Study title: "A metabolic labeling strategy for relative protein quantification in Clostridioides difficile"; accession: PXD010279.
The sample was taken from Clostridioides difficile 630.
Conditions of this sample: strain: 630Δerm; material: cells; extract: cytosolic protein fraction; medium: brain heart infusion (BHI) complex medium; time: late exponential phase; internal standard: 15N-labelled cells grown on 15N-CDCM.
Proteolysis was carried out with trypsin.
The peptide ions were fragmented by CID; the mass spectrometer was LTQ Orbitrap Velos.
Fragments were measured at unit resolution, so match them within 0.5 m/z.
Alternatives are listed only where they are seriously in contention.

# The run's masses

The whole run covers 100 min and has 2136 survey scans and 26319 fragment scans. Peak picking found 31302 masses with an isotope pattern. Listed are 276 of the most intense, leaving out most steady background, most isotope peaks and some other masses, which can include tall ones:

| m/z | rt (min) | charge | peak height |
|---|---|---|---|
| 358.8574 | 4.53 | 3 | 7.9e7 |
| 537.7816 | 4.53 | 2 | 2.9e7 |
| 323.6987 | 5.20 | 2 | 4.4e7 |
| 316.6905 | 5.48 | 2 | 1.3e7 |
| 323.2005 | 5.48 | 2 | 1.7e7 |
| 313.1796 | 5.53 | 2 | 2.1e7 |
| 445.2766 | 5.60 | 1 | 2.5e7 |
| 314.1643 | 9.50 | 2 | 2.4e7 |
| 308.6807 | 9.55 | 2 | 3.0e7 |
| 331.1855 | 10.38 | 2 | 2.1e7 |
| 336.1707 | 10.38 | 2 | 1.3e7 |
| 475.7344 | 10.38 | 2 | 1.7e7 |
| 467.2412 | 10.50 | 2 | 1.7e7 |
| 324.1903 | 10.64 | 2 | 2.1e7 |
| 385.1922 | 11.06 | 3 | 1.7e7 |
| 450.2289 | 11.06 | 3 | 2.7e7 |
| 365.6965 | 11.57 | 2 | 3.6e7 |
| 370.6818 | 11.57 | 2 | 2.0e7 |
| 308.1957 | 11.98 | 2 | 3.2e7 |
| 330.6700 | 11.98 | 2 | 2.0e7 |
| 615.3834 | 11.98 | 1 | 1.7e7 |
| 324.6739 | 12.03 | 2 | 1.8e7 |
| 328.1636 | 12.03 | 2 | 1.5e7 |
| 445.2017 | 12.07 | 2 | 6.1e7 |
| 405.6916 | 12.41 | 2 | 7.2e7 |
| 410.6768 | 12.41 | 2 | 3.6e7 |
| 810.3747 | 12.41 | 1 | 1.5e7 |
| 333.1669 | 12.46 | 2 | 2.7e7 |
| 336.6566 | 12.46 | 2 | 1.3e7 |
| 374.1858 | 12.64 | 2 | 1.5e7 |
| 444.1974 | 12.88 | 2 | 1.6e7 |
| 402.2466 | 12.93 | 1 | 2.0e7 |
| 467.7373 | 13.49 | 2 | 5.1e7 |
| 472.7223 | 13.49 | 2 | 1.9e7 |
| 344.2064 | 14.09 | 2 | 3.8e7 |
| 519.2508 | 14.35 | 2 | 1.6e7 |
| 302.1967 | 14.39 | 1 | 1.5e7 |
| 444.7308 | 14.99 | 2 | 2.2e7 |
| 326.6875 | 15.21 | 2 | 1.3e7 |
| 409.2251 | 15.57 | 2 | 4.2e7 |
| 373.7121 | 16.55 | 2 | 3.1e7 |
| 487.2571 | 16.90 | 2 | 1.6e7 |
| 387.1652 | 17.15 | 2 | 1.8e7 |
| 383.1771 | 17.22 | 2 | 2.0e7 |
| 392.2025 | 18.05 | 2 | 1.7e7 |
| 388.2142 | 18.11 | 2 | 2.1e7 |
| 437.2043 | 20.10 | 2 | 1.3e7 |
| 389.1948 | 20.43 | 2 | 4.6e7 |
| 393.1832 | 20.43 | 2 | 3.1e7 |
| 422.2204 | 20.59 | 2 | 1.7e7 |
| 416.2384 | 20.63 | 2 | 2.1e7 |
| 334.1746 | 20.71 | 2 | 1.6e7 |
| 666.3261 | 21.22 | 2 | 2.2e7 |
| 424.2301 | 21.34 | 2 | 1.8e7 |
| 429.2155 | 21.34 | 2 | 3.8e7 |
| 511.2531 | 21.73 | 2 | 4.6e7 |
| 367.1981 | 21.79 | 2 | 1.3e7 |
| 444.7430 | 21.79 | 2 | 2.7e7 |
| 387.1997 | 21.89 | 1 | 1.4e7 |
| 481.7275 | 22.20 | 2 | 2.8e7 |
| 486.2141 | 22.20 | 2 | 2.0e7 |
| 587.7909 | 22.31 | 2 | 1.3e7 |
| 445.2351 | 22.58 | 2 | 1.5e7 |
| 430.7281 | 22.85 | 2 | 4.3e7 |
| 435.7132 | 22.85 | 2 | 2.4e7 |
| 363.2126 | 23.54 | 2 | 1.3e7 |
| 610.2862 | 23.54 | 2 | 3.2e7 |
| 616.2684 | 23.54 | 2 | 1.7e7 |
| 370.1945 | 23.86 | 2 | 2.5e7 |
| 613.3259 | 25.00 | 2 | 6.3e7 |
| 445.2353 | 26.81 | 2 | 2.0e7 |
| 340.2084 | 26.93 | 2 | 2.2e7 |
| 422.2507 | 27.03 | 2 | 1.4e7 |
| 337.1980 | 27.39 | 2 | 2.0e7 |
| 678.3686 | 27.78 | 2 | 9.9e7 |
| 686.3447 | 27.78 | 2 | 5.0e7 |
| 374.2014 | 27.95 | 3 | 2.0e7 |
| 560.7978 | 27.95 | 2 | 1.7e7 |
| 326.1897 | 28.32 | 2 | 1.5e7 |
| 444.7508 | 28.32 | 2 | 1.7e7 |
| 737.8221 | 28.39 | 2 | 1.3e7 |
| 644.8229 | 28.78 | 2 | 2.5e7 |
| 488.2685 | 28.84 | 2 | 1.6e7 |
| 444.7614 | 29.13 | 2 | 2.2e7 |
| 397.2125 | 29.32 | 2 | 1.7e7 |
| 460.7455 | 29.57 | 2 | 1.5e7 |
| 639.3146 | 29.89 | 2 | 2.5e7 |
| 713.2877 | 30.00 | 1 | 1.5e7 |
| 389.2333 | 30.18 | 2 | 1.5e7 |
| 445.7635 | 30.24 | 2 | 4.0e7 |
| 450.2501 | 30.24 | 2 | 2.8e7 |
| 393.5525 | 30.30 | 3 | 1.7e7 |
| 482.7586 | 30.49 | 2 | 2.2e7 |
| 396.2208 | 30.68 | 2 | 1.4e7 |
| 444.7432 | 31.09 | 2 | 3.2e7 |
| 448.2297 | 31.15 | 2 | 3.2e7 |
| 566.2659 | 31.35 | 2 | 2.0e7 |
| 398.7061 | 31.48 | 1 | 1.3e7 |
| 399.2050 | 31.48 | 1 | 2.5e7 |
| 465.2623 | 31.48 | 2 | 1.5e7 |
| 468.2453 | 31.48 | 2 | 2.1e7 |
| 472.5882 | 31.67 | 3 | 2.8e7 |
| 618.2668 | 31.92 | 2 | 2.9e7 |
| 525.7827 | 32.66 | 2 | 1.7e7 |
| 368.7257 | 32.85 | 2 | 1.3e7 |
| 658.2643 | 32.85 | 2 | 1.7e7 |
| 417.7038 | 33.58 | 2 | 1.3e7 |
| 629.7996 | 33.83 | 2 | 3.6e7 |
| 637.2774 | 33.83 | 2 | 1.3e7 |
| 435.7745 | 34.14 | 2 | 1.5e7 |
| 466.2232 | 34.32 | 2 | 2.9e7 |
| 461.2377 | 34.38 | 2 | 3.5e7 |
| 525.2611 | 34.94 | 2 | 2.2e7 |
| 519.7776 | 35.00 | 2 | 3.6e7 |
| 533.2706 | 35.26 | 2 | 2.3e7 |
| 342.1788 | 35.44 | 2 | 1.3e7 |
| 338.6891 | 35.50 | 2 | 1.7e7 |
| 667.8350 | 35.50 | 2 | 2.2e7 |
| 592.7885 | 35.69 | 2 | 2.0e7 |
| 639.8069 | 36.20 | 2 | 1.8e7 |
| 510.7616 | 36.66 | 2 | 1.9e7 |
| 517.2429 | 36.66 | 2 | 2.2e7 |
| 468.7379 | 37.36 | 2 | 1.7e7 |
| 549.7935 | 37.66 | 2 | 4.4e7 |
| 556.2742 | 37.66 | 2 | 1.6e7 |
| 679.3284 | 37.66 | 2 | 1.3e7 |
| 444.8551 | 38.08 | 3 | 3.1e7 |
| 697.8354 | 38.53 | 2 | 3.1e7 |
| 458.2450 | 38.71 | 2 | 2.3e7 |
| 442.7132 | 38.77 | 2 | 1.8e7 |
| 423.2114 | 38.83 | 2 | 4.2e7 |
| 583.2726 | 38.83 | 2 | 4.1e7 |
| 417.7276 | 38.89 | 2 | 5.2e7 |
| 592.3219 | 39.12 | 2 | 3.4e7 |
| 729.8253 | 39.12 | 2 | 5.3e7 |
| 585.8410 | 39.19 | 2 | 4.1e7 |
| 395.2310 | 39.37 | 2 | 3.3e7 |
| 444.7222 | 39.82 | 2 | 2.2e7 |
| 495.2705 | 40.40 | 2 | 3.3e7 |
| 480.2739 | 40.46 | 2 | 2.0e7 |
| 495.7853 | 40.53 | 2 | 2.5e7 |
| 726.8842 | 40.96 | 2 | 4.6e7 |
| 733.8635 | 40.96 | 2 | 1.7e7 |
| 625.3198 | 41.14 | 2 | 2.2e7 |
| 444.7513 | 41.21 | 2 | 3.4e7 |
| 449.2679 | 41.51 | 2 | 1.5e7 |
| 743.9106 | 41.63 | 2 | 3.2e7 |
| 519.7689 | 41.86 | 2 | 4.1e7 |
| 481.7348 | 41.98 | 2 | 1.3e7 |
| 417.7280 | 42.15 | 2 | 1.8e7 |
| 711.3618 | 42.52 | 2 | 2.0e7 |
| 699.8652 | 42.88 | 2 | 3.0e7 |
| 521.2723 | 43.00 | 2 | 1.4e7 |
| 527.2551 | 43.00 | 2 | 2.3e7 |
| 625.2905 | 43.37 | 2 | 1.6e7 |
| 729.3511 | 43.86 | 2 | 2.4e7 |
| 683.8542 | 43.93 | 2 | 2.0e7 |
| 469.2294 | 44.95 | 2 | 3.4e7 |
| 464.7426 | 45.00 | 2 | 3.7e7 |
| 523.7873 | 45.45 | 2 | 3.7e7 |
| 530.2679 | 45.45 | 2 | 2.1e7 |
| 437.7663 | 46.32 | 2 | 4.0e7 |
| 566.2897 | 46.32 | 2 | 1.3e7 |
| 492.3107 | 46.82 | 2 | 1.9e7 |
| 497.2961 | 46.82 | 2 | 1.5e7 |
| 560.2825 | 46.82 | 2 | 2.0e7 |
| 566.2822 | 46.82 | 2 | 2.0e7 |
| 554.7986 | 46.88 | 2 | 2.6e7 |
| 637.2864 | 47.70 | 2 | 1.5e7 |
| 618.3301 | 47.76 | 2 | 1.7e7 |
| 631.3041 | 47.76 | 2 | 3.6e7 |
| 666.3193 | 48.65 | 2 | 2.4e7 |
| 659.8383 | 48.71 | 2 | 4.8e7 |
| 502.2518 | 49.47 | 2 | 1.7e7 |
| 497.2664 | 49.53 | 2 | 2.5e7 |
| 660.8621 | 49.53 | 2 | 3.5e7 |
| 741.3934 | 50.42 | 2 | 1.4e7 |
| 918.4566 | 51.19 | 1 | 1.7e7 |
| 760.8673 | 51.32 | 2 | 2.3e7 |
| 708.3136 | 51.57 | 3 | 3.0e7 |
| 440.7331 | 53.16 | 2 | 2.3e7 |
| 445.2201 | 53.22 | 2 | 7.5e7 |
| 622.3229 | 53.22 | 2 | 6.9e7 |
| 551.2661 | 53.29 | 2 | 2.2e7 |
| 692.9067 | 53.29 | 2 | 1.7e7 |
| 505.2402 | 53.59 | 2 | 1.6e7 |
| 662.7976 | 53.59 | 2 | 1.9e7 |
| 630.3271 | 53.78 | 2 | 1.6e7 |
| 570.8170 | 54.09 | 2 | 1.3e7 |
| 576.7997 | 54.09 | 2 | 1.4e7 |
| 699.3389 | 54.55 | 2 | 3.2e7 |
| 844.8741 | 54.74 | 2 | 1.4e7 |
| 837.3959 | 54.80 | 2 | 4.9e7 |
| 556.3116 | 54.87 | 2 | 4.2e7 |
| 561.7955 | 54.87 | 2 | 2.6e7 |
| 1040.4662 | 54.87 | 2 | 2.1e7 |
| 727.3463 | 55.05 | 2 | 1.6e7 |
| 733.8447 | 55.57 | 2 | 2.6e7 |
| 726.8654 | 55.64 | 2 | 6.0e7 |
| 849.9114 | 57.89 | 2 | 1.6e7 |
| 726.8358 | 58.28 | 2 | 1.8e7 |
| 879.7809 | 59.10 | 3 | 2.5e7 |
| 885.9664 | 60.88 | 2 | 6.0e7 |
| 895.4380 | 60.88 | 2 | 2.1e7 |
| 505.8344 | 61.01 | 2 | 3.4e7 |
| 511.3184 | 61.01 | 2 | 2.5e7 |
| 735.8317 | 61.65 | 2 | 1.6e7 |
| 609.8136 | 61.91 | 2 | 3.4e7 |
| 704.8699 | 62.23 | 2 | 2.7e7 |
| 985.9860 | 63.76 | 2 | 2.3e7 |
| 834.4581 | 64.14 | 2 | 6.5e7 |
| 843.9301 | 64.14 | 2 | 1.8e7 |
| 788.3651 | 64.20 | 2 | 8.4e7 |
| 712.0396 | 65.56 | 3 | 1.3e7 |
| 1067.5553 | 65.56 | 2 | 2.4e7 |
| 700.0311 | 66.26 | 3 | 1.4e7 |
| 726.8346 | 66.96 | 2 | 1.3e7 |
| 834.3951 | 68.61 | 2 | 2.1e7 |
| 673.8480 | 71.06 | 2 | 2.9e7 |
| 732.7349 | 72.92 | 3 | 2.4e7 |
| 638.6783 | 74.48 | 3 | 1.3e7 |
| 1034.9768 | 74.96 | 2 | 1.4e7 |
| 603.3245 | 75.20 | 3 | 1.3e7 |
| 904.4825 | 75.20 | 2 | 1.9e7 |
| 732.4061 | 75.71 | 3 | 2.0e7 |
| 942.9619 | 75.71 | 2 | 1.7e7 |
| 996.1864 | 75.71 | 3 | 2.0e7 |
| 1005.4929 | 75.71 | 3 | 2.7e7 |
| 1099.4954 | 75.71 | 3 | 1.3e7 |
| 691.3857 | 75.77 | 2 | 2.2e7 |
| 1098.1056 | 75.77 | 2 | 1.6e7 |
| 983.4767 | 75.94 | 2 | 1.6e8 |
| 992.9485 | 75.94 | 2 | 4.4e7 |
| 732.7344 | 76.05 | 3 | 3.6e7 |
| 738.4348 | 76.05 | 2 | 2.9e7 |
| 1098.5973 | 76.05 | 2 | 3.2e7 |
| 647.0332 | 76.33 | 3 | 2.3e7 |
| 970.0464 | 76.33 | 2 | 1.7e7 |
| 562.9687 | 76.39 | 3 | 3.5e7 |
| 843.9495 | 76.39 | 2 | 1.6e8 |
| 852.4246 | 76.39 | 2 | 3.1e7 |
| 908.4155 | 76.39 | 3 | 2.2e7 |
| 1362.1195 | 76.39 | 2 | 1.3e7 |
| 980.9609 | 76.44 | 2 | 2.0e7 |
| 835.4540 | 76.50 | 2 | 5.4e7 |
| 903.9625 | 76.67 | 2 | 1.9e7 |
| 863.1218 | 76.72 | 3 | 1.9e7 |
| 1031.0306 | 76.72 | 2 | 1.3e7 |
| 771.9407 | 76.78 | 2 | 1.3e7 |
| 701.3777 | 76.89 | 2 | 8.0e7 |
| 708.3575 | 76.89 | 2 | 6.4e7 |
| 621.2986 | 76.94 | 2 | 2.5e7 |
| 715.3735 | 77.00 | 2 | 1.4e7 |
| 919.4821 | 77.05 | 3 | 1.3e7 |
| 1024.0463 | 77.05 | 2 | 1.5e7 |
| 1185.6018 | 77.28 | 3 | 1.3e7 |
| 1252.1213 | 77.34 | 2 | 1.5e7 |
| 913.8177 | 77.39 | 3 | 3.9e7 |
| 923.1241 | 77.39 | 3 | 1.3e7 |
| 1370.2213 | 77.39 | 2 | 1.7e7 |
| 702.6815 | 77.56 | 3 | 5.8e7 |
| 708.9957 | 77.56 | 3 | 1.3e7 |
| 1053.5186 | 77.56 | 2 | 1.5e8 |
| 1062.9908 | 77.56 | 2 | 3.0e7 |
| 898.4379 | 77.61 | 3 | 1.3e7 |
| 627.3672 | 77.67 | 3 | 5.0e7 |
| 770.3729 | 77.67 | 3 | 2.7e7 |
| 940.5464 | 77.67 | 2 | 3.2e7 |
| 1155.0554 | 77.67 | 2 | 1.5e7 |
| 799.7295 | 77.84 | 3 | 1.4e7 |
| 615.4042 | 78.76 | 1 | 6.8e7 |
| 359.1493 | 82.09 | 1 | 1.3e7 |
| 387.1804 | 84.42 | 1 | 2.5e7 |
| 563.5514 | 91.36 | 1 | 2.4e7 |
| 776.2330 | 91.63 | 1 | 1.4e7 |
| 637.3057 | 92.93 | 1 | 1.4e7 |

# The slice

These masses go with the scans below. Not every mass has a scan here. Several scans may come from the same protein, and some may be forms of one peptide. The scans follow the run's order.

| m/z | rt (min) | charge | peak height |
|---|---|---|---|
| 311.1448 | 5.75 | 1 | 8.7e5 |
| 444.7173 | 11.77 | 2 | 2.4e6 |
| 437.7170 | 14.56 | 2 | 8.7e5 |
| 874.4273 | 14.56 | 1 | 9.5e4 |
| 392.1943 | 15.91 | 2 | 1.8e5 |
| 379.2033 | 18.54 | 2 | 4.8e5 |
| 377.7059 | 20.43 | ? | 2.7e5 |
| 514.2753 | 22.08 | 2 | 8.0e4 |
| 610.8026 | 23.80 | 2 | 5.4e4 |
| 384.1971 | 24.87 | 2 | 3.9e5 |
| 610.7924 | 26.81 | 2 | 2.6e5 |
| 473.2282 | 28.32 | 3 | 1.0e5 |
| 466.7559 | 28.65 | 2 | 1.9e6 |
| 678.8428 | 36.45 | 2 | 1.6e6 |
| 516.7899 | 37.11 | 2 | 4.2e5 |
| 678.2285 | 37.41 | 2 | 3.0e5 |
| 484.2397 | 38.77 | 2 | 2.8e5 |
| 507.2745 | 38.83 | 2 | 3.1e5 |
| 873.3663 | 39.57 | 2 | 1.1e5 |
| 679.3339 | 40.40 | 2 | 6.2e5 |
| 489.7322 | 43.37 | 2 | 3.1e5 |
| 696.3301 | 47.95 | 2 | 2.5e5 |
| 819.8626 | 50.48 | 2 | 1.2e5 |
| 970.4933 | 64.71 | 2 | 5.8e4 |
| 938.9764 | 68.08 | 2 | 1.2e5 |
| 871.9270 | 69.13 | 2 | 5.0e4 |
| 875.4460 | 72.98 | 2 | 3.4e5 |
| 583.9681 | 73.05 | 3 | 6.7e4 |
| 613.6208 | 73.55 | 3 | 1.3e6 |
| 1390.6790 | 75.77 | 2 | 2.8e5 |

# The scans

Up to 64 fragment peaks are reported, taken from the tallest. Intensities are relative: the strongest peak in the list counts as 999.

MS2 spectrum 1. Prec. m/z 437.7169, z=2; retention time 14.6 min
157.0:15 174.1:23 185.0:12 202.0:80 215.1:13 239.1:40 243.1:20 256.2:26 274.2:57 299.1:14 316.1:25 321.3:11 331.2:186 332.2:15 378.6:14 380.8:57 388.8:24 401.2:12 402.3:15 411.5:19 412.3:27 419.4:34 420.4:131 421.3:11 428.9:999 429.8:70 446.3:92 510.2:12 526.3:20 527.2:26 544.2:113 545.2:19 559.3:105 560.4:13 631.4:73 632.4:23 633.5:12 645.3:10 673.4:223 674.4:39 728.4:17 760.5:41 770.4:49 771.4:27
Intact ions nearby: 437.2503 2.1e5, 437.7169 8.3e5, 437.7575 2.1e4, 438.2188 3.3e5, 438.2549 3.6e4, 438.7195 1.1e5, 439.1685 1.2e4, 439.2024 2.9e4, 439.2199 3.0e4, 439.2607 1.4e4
Identified fragments: 331.2 is y3 +PSK, 446.3 is y4 +D, 559.3 is y5 +L, 673.4 is y6 +N, 760.5 is y7 +S, 380.8 is y7++, 202.0 is b2 +NS, 316.1 is b3 +N, 544.2 is b5 +LD, 412.3 is b4-NH3, 527.2 is b5-NH3, 174.1 is a2, 428.9 is precursor-H2O++, 545.2 is b5 isotope, 560.4 is y5 isotope, 674.4 is y6 isotope
Peptide matches: {"NSNLDPSK": "high, 99%"}

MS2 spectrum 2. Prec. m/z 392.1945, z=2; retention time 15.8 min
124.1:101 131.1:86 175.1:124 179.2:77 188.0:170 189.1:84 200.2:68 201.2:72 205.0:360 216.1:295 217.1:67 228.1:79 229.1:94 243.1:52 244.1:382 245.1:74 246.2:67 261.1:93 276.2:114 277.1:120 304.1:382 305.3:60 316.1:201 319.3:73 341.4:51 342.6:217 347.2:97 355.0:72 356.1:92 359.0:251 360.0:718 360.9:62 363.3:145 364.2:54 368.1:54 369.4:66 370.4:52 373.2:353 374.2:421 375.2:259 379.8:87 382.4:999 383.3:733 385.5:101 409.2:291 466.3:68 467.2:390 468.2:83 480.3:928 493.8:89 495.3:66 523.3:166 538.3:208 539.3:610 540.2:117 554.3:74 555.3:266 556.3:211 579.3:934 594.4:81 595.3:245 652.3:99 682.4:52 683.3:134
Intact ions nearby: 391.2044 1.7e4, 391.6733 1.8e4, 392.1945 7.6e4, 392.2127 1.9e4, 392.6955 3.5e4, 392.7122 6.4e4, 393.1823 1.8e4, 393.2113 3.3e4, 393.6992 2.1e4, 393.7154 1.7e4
Identified fragments: 175.1 is y1 +R, 246.2 is y2 +A, 409.2 is y3 +Y, 480.3 is y4 +A, 579.3 is y5 +V, 205.0 is b2 +GM[Oxidation], 304.1 is b3 +V, 538.3 is b5 +AY, 228.1 is y2-H2O, 229.1 is y2-NH3, 276.2 is a3, 347.2 is a4
Peptide matches: {"GM[Oxidation]VAYAR": "high, 99%"}

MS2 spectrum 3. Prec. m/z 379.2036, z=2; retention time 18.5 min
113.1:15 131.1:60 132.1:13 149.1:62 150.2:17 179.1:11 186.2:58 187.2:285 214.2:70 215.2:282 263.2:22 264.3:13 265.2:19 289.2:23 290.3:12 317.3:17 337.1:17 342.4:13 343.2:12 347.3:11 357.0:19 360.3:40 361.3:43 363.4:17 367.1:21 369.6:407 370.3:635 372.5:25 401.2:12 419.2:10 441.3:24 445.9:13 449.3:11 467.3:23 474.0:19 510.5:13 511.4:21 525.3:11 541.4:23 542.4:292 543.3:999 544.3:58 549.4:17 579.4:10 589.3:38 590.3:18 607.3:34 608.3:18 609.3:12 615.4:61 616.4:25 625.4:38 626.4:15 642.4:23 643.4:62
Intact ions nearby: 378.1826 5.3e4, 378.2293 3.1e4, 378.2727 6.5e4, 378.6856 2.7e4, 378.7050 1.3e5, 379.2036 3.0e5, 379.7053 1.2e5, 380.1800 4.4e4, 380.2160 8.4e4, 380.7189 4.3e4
Identified fragments: none made
Peptide matches: none found

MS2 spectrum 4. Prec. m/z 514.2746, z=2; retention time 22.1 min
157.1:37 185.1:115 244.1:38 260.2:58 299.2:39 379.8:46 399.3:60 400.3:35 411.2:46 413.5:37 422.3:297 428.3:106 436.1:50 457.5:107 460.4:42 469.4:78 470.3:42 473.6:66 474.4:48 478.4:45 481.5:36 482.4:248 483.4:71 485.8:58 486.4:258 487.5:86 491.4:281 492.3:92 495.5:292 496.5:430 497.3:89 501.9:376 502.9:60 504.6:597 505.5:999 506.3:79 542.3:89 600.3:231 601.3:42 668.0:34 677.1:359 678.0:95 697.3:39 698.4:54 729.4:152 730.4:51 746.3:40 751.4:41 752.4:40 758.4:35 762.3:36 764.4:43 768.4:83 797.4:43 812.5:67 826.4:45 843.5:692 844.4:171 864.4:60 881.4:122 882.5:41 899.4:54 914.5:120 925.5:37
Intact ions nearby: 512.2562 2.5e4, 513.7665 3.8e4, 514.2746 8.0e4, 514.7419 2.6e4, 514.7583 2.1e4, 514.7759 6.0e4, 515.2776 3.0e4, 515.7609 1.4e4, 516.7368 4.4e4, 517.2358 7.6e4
Identified fragments: 260.2 is y2 +IK, 486.4 is y4 +PE, 600.3 is y5 +N, 729.4 is y6 +E, 843.5 is y7 +N, 422.3 is y7++, 914.5 is y8 +A, 185.1 is b2 +LA, 299.2 is b3 +N, 428.3 is b4 +E, 542.3 is b5 +N, 768.4 is b7 +PE, 881.4 is b8 +I, 469.4 is y4-NH3, 826.4 is y7-NH3, 411.2 is b4-NH3, 751.4 is b7-NH3, 864.4 is b8-NH3, 157.1 is a2, 505.5 is precursor-H2O++, 487.5 is y4 isotope, 601.3 is y5 isotope, 730.4 is y6 isotope, 844.4 is y7 isotope, 882.5 is b8 isotope
Peptide matches: {"LANENPEIK": "high, 99%"}

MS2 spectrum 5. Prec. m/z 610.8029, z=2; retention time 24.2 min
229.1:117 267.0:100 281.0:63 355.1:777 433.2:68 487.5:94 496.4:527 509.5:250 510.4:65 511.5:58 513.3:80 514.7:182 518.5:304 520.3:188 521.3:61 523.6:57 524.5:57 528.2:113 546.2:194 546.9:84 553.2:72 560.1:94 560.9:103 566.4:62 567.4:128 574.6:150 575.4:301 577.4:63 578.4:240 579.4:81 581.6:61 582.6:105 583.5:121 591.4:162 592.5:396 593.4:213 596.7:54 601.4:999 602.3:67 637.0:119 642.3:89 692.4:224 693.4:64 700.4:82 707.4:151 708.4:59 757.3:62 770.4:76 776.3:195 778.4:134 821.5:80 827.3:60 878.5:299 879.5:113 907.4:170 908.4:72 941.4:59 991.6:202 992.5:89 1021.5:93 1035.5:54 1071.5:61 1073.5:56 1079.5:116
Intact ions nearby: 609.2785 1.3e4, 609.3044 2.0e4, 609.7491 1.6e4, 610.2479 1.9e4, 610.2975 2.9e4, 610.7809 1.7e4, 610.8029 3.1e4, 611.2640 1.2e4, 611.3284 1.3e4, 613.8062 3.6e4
Identified fragments: 433.2 is y4, 520.3 is y5 +S, 591.4 is y6 +A, 692.4 is y7 +T, 821.5 is y8 +E, 878.5 is y9 +G, 991.6 is y10 +I, 496.4 is y10++, 560.9 is y11++ +E, 229.1 is b2 +VE, 700.4 is b7, 770.4 is b8-NH3, 601.4 is precursor-H2O++, 521.3 is y5 isotope, 693.4 is y7 isotope, 879.5 is y9 isotope, 992.5 is y10 isotope
Peptide matches: {"VEIGETASNSGR isolated at M+1": "high, 99%"}

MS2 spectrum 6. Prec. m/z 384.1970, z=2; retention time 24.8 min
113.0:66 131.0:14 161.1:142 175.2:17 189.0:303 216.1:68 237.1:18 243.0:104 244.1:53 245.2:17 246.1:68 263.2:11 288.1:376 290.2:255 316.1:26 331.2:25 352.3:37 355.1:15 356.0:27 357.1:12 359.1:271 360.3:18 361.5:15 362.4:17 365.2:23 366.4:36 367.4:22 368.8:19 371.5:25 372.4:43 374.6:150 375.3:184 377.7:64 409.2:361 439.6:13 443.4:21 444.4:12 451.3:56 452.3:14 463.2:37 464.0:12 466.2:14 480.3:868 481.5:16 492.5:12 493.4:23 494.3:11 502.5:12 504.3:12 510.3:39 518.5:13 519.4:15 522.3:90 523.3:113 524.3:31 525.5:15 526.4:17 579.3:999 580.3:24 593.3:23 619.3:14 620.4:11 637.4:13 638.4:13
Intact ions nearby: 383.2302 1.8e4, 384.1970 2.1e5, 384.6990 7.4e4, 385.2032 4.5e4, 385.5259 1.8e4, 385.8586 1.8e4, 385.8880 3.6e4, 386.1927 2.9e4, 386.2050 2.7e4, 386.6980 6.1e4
Relative to scan 2, the neutral mass is about 16.00 Da lighter. Shared peaks include scan 2's y2, y3, y4 and y5. Moved by the same mass: scan 2's b2 to 189.0, b3 to 288.1, b5 to 522.3.
Identified fragments: 246.1 is y2 +AR, 409.2 is y3 +Y, 480.3 is y4 +A, 579.3 is y5 +V, 290.2 is y5++, 189.0 is b2 +GM, 288.1 is b3 +V, 359.1 is b4 +A, 522.3 is b5 +Y, 593.3 is b6 +A, 463.2 is y4-NH3, 161.1 is a2, 331.2 is a4, 375.3 is precursor-H2O++, 360.3 is b4 isotope, 464.0 is y4-NH3 isotope, 580.3 is y5 isotope
Peptide matches: {"GMVAYAR": "high, 99%"}

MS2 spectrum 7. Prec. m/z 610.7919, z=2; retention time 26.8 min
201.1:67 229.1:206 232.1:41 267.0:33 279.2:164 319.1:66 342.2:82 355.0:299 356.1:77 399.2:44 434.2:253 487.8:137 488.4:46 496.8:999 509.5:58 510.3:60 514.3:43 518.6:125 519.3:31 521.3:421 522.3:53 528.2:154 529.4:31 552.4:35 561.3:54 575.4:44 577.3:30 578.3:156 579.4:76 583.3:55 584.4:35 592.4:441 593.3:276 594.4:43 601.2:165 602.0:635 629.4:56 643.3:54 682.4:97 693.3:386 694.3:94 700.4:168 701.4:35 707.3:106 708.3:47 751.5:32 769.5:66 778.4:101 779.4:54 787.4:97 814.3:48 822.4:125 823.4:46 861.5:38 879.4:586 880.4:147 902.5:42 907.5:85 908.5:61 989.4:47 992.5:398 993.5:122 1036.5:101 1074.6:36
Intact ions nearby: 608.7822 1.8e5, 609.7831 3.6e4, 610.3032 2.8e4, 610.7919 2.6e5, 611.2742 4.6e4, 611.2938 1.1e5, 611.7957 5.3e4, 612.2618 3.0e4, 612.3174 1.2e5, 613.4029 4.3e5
Identified fragments: 232.1 is y2 +GR, 319.1 is y3 +S, 434.2 is y4 +N[Deamidated], 521.3 is y5 +S, 592.4 is y6 +A, 693.3 is y7 +T, 822.4 is y8 +E, 879.4 is y9 +G, 992.5 is y10 +I, 496.8 is y10++, 561.3 is y11++ +E, 229.1 is b2 +VE, 342.2 is b3 +I, 399.2 is b4 +G, 528.2 is b5 +E, 629.4 is b6 +T, 700.4 is b7 +A, 787.4 is b8 +S, 902.5 is b9 +N[Deamidated], 989.4 is b10 +S, 861.5 is y9-H2O, 487.8 is y10-H2O++, 510.3 is b5-H2O, 682.4 is b7-H2O, 769.5 is b8-H2O, 201.1 is a2, 602.0 is precursor-H2O++, 522.3 is y5 isotope, 529.4 is b5 isotope, 694.3 is y7 isotope, 701.4 is b7 isotope, 823.4 is y8 isotope, 880.4 is y9 isotope, 993.5 is y10 isotope
Peptide matches: {"VEIGETASN[Deamidated]SGR": "high, 99%"}

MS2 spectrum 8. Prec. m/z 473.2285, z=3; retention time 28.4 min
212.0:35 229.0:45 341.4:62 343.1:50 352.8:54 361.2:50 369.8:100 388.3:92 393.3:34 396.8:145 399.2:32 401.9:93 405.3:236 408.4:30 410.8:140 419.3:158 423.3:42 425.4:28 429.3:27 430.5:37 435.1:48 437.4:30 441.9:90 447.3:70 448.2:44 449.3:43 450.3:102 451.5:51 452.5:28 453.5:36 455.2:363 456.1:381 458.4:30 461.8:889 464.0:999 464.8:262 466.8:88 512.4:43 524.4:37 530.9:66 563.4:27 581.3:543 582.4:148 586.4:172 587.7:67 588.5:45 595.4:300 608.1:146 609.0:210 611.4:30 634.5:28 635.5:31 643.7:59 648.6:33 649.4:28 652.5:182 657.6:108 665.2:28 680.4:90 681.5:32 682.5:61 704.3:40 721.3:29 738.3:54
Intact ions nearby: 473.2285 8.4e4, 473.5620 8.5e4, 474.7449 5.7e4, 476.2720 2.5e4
Identified fragments: 423.3 is y3 +IYK, 524.4 is y4 +T, 581.3 is y5 +G, 680.4 is y6 +V, 595.4 is y10++, 652.5 is y11++ +N, 229.0 is b2 +NN, 738.3 is b6, 369.8 is b6++, 419.3 is b7++ +V, 586.4 is y10-H2O++, 405.3 is y7++ or y3-H2O, 582.4 is y5 isotope, 681.5 is y6 isotope
Peptide matches: {"NNEHNEVGTIYK": "high, 99%"}

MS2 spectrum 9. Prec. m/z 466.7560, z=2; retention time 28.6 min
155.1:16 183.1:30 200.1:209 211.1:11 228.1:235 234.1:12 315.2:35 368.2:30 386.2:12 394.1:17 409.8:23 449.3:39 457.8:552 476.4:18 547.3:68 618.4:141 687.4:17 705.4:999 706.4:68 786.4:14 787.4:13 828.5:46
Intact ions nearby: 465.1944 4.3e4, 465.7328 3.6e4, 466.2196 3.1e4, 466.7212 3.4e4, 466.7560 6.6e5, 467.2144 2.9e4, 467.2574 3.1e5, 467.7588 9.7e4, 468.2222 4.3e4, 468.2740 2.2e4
Identified fragments: 547.3 is y5, 618.4 is y6 +A, 705.4 is y7 +S, 409.8 is y8++ +L, 228.1 is b2 +NL, 315.2 is b3 +S, 386.2 is b4 +A, 786.4 is b8, 211.1 is b2-NH3, 368.2 is b4-H2O, 200.1 is a2, 457.8 is precursor-H2O++, 706.4 is y7 isotope
Peptide matches: {"NLSAAELSK": "high, 99%"}

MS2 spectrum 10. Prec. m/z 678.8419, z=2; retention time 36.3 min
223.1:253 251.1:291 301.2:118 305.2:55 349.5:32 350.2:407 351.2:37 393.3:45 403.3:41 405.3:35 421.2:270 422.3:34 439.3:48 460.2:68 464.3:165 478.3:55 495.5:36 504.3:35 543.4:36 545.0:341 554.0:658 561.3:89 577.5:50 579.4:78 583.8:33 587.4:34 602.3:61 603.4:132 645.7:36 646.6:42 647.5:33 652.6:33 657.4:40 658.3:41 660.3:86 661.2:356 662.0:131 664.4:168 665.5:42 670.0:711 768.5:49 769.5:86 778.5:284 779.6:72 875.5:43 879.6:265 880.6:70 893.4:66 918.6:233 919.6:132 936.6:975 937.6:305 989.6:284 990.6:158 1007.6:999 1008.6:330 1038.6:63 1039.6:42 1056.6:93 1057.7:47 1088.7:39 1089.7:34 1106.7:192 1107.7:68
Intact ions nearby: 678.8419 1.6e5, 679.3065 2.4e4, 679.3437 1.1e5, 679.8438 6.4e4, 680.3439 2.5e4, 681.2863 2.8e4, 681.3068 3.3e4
Identified fragments: 301.2 is y3 +GPK, 464.3 is y4 +Y, 577.5 is y5 +I, 664.4 is y6 +S, 778.5 is y7 +N, 879.6 is y8 +T, 936.6 is y9 +G, 1007.6 is y10 +A, 504.3 is y10++, 1106.7 is y11 +V, 554.0 is y11++, 251.1 is b2 +SY, 350.2 is b3 +V, 421.2 is b4 +A, 478.3 is b5 +G, 579.4 is b6 +T, 893.4 is b9 +NSI, 1056.6 is b10 +Y, 918.6 is y9-H2O, 989.6 is y10-H2O, 1088.7 is y11-H2O, 545.0 is y11-H2O++, 403.3 is b4-H2O, 561.3 is b6-H2O, 875.5 is b9-H2O, 1038.6 is b10-H2O, 223.1 is a2, 393.3 is a4, 670.0 is precursor-H2O++, 351.2 is b3 isotope, 422.3 is b4 isotope, 779.6 is y7 isotope, 880.6 is y8 isotope, 937.6 is y9 isotope, 1008.6 is y10 isotope, 1057.7 is b10 isotope, 1107.7 is y11 isotope
Peptide matches: {"SYVAGTNSIYGPK": "high, 99%"}

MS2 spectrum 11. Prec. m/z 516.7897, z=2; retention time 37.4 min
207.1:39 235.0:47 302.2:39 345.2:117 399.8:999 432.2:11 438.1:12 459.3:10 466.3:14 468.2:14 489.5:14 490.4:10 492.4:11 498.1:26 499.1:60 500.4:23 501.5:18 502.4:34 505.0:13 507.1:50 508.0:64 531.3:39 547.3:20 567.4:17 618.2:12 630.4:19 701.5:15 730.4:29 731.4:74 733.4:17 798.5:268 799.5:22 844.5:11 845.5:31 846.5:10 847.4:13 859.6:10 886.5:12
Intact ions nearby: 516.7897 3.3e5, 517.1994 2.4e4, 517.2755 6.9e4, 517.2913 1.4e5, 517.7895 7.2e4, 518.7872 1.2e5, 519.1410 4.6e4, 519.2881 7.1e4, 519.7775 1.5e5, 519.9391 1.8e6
Identified fragments: 345.2 is y3 +VVK, 798.5 is y8, 399.8 is y8++, 235.0 is b2 +AY, 502.4 is b5 +PAV, 886.5 is b9, 207.1 is a2, 508.0 is precursor-H2O++, 799.5 is y8 isotope
Peptide matches: {"AYPAVGEVVK": "high, 99%"}

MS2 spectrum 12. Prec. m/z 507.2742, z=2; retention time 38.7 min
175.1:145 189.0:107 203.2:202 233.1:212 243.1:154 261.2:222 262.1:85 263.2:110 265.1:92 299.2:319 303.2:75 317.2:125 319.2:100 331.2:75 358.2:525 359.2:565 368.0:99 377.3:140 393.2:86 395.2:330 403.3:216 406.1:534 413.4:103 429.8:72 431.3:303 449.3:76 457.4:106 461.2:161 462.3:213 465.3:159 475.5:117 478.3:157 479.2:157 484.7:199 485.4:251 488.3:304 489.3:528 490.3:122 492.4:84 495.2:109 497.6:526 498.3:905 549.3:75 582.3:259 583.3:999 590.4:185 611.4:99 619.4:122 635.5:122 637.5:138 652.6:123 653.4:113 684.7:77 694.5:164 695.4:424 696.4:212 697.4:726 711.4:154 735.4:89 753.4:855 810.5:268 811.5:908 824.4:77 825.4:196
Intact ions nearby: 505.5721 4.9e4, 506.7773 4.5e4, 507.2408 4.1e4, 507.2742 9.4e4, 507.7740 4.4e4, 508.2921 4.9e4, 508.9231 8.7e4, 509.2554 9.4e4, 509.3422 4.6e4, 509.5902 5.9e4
Identified fragments: 175.1 is y1 +R, 462.3 is y4 +TVS, 590.4 is y5 +Q, 753.4 is y6 +Y, 377.3 is y6++, 261.2 is b2 +LF, 243.1 is b2-H2O, 233.1 is a2, 735.4 is b6-NH3 or y6-H2O, 498.3 is precursor-H2O++
Peptide matches: {"LFYQTVSR": "high, 99%"}

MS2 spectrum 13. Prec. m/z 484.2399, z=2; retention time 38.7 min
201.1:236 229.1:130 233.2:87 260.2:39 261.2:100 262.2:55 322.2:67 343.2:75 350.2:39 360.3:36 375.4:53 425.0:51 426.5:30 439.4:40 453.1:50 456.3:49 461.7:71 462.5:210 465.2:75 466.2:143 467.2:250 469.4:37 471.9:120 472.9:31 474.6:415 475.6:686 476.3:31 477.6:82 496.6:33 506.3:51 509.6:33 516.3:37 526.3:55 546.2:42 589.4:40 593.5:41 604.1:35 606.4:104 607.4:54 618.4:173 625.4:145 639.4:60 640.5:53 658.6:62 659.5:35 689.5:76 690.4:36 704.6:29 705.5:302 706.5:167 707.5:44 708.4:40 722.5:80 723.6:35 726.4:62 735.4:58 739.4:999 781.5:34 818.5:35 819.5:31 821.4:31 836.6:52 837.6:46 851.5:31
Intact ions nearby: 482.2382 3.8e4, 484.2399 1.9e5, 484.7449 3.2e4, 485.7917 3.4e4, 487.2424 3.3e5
Identified fragments: 260.2 is y2 +IK, 375.4 is y3 +D, 462.5 is y4 +S, 625.4 is y5 +Y, 739.4 is y6 +N, 229.1 is b2 +DI, 343.2 is b3 +N, 506.3 is b4 +Y, 821.4 is b7 +SDI, 722.5 is y6-NH3, 201.1 is a2, 475.6 is precursor-H2O++, 723.6 is y6-NH3 isotope
Peptide matches: {"DINYSDIK": "high, 98%"}

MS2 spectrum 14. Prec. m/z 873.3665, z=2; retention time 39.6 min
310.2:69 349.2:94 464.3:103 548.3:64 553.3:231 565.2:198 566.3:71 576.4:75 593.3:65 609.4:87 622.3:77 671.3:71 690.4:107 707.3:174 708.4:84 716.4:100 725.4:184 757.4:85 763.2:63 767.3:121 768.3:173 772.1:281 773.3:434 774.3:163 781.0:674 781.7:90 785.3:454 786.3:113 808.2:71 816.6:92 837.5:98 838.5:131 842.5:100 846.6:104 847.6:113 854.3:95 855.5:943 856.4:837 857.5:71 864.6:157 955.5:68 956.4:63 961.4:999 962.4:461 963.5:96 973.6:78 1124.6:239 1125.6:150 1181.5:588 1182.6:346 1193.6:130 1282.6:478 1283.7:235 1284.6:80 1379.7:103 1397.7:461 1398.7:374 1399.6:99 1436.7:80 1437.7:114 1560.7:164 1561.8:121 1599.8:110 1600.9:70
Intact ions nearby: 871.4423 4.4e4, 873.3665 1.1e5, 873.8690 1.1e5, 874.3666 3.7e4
Identified fragments: 310.2 is y2 +YK, 553.3 is y4 +NE, 716.4 is y5 +Y, 773.3 is y6 +G, 961.4 is y8 +ST, 1124.6 is y9 +Y, 1181.5 is y10 +G, 1282.6 is y11 +T, 1397.7 is y12 +D, 1560.7 is y13 +Y, 781.0 is y13++, 816.6 is y14++ +A, 349.2 is b3 +NAY, 464.3 is b4 +D, 565.2 is b5 +T, 622.3 is b6 +G, 785.3 is b7 +Y, 973.6 is b9 +ST, 1193.6 is b11 +GY, 1436.7 is b13 +NE, 1599.8 is b14 +Y, 1379.7 is y12-H2O, 690.4 is y12-H2O++, 772.1 is y13-H2O++, 548.3 is b5-NH3, 767.3 is b7-H2O, 768.3 is b7-NH3, 854.3 is b8-H2O, 955.5 is b9-H2O, 757.4 is a7, 864.6 is precursor-H2O++, 566.3 is b5 isotope, 774.3 is y6 isotope, 786.3 is b7 isotope, 962.4 is y8 isotope, 1125.6 is y9 isotope, 1182.6 is y10 isotope, 1283.7 is y11 isotope, 1398.7 is y12 isotope, 1561.8 is y13 isotope, 1600.9 is b14 isotope
Peptide matches: {"NAYDTGYSTGYNEYK": "high, 99%"}

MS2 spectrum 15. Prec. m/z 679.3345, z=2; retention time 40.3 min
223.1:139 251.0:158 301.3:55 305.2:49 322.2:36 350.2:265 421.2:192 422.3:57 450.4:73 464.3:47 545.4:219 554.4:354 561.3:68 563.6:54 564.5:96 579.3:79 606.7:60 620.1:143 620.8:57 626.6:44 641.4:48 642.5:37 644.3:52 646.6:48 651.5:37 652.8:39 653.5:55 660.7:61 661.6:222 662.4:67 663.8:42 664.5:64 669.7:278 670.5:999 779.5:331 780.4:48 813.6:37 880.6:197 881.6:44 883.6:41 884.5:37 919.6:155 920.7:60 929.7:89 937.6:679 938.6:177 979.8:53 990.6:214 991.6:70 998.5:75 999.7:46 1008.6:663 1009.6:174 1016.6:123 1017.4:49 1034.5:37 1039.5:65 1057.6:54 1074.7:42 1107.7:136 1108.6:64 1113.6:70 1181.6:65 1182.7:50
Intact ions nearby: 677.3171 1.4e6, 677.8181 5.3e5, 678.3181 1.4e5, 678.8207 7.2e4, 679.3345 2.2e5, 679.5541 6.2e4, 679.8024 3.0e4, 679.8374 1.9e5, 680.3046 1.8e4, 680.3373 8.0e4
Relative to scan 10, this peptide measures about 0.99 Da heavier. Recurring here: that scan's b2, b3, b4, b6, y3, y4, y6 and y11++.
Identified fragments: 301.3 is y3 +GPK, 464.3 is y4 +Y, 664.5 is y6 +SI, 779.5 is y7 +N[Deamidated], 880.6 is y8 +T, 937.6 is y9 +G, 1008.6 is y10 +A, 1107.7 is y11 +V, 554.4 is y11++, 251.0 is b2 +SY, 350.2 is b3 +V, 421.2 is b4 +A, 579.3 is b6 +GT, 1057.6 is b10, 919.6 is y9-H2O, 990.6 is y10-H2O, 545.4 is y11-H2O++, 561.3 is b6-H2O, 1039.5 is b10-H2O, 223.1 is a2, 322.2 is a3, 450.4 is a5, 670.5 is precursor-H2O++, 422.3 is b4 isotope, 780.4 is y7 isotope, 881.6 is y8 isotope, 920.7 is y9-H2O isotope, 938.6 is y9 isotope, 1009.6 is y10 isotope, 1108.6 is y11 isotope
Peptide matches: {"SYVAGTN[Deamidated]SIYGPK": "high, 98%"}

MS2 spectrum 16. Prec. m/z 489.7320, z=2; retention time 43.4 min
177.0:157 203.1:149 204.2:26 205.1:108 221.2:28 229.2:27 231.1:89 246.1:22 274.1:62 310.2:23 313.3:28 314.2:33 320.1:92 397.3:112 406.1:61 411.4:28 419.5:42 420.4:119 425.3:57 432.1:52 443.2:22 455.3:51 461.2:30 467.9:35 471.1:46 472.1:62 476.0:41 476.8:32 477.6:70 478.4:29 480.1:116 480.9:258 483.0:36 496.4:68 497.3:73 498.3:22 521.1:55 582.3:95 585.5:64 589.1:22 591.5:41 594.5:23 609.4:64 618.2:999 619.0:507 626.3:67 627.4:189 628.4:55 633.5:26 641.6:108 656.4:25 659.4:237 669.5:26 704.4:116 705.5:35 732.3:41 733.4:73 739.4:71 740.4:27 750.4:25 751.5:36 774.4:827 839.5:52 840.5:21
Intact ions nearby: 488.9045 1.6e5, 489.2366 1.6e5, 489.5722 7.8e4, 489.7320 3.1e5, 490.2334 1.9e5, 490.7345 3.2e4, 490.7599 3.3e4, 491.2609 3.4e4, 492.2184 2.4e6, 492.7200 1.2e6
Identified fragments: 310.2 is y2 +YK, 397.3 is y3 +S, 496.4 is y4 +V, 659.4 is y5 +Y, 774.4 is y6 +D, 205.1 is b2 +GF, 320.1 is b3 +D, 582.3 is b5 +YV, 669.5 is b6 +S, 177.0 is a2, 480.9 is precursor-H2O++
Peptide matches: {"GFDYVSYK": "high, 99%"}

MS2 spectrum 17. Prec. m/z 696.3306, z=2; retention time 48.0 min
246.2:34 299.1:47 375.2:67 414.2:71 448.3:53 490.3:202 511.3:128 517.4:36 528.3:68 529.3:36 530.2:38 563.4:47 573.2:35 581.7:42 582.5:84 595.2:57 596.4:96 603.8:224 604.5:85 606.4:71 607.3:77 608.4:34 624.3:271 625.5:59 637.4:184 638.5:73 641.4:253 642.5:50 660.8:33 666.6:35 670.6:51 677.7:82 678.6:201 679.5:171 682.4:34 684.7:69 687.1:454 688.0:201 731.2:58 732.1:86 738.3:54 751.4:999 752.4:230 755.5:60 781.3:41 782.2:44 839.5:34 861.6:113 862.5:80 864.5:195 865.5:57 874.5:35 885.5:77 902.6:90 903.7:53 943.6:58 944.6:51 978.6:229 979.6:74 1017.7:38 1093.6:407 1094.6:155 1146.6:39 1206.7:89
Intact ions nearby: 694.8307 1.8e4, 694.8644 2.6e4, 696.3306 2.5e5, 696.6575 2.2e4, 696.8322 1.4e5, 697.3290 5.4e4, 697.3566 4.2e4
Identified fragments: 246.2 is y2 +AR, 375.2 is y3 +E, 490.3 is y4 +D, 637.4 is y5 +F, 751.4 is y6 +N, 864.5 is y7 +I, 978.6 is y8 +N, 1093.6 is y9 +D, 1206.7 is y10 +I, 603.8 is y10++, 299.1 is b3 +ANI, 414.2 is b4 +D, 528.3 is b5 +N, 641.4 is b6 +I, 755.5 is b7 +N, 902.6 is b8 +F, 1017.7 is b9 +D, 1146.6 is b10 +E, 511.3 is b5-NH3, 885.5 is b8-NH3, 687.1 is precursor-H2O++, 638.5 is y5 isotope, 642.5 is b6 isotope, 752.4 is y6 isotope, 865.5 is y7 isotope, 903.7 is b8 isotope, 979.6 is y8 isotope, 1094.6 is y9 isotope
Peptide matches: {"ANIDNINFDEAR": "high, 99%"}

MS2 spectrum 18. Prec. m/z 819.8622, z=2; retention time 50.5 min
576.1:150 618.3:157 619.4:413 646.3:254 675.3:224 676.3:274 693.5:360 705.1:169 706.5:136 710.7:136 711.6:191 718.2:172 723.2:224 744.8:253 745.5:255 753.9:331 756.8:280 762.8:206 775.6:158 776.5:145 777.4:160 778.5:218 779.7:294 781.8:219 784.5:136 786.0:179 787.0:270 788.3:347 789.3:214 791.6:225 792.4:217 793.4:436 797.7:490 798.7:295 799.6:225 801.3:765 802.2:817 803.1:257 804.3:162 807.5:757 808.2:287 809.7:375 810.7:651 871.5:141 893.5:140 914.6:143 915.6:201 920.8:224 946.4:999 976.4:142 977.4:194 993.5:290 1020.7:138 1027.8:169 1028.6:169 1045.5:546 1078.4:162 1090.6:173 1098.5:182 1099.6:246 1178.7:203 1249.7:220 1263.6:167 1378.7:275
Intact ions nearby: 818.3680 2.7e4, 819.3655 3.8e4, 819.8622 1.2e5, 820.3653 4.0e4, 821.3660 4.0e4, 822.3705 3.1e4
Identified fragments: 646.3 is y7, 946.4 is y9 +NW, 1045.5 is y10 +V, 693.5 is b6, 807.5 is b7 +N, 993.5 is b8 +W, 1178.7 is b10 +NA, 1249.7 is b11 +A, 1378.7 is b12 +E, 675.3 is b6-H2O, 676.3 is b6-NH3, 976.4 is b8-NH3, 810.7 is precursor-H2O++
Peptide matches: {"NNTTYVNWNAAEGAN": "high, 99%"}

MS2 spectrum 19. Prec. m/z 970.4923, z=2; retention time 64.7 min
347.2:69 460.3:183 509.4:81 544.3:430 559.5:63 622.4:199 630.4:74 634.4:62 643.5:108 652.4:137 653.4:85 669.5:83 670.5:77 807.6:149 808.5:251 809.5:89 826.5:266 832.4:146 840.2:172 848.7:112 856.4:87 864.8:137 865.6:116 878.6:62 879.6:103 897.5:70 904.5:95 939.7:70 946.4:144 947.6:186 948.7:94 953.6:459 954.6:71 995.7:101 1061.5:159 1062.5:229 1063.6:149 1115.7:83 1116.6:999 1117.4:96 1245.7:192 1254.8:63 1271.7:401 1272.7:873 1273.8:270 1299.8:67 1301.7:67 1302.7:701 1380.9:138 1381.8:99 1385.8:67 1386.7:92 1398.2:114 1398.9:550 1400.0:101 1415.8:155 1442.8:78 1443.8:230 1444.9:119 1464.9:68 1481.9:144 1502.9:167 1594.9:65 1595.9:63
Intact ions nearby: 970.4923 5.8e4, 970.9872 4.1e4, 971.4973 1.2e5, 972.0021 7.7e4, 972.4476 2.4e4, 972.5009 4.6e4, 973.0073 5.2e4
Identified fragments: 347.2 is y3 +GDR, 460.3 is y4 +L, 559.5 is y5 +V, 630.4 is y6 +A, 832.4 is y8 +SD, 946.4 is y9 +N, 1061.5 is y10 +D, 1271.7 is y12 +PI, 1385.8 is y13 +N, 1442.8 is y14 +G, 864.8 is y17++ +DGL, 669.5 is b7, 879.6 is b9 +PI, 1254.8 is y12-NH3, 1594.9 is y16-H2O, 652.4 is b7-NH3
Peptide matches: {"VLDGLGNPIDNSDAVLGDR": "fairly high, 90%"}

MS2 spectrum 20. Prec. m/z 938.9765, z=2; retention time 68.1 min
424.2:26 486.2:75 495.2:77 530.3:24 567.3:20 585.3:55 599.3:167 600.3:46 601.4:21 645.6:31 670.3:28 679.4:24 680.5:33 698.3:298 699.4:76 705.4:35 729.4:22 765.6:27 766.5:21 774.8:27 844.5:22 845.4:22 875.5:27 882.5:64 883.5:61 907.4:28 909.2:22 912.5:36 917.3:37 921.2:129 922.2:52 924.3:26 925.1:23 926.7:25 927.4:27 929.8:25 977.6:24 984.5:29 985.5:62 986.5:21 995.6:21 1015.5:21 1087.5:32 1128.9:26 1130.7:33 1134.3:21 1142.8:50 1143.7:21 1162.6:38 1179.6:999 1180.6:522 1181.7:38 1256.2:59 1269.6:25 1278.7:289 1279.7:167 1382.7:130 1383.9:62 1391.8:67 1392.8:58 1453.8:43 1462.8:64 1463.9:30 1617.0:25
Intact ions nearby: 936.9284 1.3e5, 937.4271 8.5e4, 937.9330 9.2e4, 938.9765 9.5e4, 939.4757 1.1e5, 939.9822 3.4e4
Identified fragments: 424.2 is y3 +YNK, 495.2 is y4 +A, 679.4 is y6 +AI, 995.6 is y9 +NMA, 1179.6 is y11 +PS, 1278.7 is y12 +V, 1391.8 is y13 +I, 1462.8 is y14 +A, 486.2 is b5, 599.3 is b6 +I, 698.3 is b7 +V, 882.5 is b9 +PS, 1269.6 is b13, 1382.7 is b14 +I, 1453.8 is b15 +A, 1162.6 is y11-NH3, 680.5 is b7-H2O, 600.3 is b6 isotope, 699.4 is b7 isotope, 1180.6 is y11 isotope, 1279.7 is y12 isotope, 1383.9 is b14 isotope, 1392.8 is y13 isotope, 1463.9 is y14 isotope
Peptide matches: {"DADIAIVPSNMAAIAYNK": "high, 99%"}

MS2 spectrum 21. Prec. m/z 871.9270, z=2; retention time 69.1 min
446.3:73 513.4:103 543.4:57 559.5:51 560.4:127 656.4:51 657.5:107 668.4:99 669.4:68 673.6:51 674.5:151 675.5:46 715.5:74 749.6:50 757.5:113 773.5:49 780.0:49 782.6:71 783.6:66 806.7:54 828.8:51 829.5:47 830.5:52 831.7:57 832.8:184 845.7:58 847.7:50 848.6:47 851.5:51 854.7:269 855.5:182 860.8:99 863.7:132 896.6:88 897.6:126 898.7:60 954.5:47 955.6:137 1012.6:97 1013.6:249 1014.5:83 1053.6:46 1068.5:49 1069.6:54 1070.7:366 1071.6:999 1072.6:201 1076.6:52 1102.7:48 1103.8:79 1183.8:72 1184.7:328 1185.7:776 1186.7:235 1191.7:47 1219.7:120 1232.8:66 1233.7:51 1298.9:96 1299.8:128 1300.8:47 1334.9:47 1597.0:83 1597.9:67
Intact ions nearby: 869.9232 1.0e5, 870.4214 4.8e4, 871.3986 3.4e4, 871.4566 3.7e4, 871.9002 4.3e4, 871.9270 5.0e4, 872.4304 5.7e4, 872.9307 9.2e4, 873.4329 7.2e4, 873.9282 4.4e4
Identified fragments: none made
Peptide matches: unknown

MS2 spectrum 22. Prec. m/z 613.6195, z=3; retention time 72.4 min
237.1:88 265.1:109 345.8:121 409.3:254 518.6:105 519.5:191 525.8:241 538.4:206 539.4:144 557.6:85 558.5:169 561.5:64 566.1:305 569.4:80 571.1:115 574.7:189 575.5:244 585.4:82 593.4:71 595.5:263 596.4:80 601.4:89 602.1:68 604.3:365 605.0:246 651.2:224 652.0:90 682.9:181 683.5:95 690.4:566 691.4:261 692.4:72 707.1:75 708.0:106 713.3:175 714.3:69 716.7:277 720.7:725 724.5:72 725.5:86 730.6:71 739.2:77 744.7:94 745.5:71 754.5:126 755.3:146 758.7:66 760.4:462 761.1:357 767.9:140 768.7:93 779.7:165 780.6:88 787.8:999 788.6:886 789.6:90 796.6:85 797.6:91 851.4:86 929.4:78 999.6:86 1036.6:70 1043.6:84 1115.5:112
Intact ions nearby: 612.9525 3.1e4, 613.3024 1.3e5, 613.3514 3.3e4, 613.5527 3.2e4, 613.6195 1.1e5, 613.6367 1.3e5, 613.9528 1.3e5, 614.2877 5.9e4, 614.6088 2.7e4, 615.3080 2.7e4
Identified fragments: none made
Peptide matches: unassigned

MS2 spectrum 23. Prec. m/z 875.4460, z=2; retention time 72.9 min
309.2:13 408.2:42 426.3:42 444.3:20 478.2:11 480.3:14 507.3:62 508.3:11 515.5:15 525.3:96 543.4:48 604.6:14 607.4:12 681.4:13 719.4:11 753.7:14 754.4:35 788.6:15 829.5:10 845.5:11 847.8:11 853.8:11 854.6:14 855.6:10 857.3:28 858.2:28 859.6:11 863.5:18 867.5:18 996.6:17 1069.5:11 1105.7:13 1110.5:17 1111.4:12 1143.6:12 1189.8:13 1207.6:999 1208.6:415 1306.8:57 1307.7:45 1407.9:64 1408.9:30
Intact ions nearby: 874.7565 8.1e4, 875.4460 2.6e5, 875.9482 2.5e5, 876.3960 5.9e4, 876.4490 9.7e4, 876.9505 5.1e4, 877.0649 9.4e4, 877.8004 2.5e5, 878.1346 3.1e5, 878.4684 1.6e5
Identified fragments: 607.4 is y5, 867.5 is y7 +IF, 1207.6 is y10 +PNE, 1306.8 is y11 +V, 1407.9 is y12 +T, 444.3 is b5, 543.4 is b6 +V, 1143.6 is b11, 426.3 is b5-H2O, 525.3 is b6-H2O, 1208.6 is y10 isotope, 1307.7 is y11 isotope, 1408.9 is y12 isotope
Peptide matches: {"VGSVTVPNEIFEAMTR": "high, 99%"}

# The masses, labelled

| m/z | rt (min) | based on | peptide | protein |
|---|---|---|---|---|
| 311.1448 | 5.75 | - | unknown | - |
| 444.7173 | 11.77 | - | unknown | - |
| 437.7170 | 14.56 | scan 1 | NSNLDPSK | Transglutaminase-like domain-containing protein (Q18B20) |
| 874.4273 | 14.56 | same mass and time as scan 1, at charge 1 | NSNLDPSK | Transglutaminase-like domain-containing protein (Q18B20) |
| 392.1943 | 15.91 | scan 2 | GM[Oxidation]VAYAR | Transglutaminase-like domain-containing protein (Q18B20) |
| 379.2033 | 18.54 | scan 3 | unknown | - |
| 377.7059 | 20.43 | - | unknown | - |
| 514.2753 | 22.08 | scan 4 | LANENPEIK | ABC-type transport system,nitrate/sulfonate/taurine extracellular solute-binding protein (Q18AJ9) |
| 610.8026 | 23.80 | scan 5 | VEIGETASNSGR isolated at M+1 | Transglutaminase-like domain-containing protein (Q18B20) |
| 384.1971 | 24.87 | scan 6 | GMVAYAR | Transglutaminase-like domain-containing protein (Q18B20) |
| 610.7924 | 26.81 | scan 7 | VEIGETASN[Deamidated]SGR | Transglutaminase-like domain-containing protein (Q18B20) |
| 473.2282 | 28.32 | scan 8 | NNEHNEVGTIYK | tRNA 2-selenouridine synthase,selenophosphate-dependent Rhodanese-like domain protein (Q18BI8) |
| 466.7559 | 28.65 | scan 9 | NLSAAELSK | Transglutaminase-like domain-containing protein (Q18B20) |
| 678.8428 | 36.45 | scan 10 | SYVAGTNSIYGPK | Transglutaminase-like domain-containing protein (Q18B20) |
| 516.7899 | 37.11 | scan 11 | AYPAVGEVVK | Transglutaminase-like domain-containing protein (Q18B20) |
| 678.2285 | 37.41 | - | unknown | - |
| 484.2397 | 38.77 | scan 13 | DINYSDIK | ABC-type transport system,nitrate/sulfonate/taurine extracellular solute-binding protein (Q18AJ9) |
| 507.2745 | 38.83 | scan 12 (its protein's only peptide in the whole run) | LFYQTVSR | sbcD (rests on one peptide) |
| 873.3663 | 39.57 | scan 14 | NAYDTGYSTGYNEYK | YHYH domain-containing protein (Q188M9) |
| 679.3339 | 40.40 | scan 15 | SYVAGTN[Deamidated]SIYGPK | Transglutaminase-like domain-containing protein (Q18B20) |
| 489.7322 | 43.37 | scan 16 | GFDYVSYK | tRNA 2-selenouridine synthase,selenophosphate-dependent Rhodanese-like domain protein (Q18BI8) |
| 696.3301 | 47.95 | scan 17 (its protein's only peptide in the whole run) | ANIDNINFDEAR | purB (rests on one peptide) |
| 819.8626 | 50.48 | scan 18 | NNTTYVNWNAAEGAN | Transglutaminase-like domain-containing protein (Q18B20) |
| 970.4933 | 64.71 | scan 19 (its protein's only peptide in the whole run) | VLDGLGNPIDNSDAVLGDR | fliI (rests on one peptide) |
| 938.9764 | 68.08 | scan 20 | DADIAIVPSNMAAIAYNK | ABC-type transport system,nitrate/sulfonate/taurine extracellular solute-binding protein (Q18AJ9) |
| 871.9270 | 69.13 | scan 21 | unknown | - |
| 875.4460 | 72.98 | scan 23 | VGSVTVPNEIFEAMTR | tRNA 2-selenouridine synthase,selenophosphate-dependent Rhodanese-like domain protein (Q18BI8) |
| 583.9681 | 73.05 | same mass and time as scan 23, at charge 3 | VGSVTVPNEIFEAMTR | tRNA 2-selenouridine synthase,selenophosphate-dependent Rhodanese-like domain protein (Q18BI8) |
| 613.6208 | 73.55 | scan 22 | unknown | - |
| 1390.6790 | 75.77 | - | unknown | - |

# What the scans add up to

- Scans 1, 2, 5, 6, 7, 9, 10, 11, 15 and 18: 7 peptides of Transglutaminase-like domain-containing protein (CD630_11560, Q18B20). These scans cover residues 41-53, 93-107, 189-198, 270-277, 320-328 and 339-357 of its 360 residues.
- Scans 4, 13 and 20: 3 peptides of ABC-type transport system,nitrate/sulfonate/taurine extracellular solute-binding protein (CD630_09990, Q18AJ9). These scans cover residues 55-63, 87-104 and 159-166 of its 331 residues.
- Scans 8, 16 and 23: 3 peptides of tRNA 2-selenouridine synthase,selenophosphate-dependent Rhodanese-like domain protein (CD630_13250, Q18BI8). These scans cover residues 42-53, 64-71 and 220-235 of its 352 residues.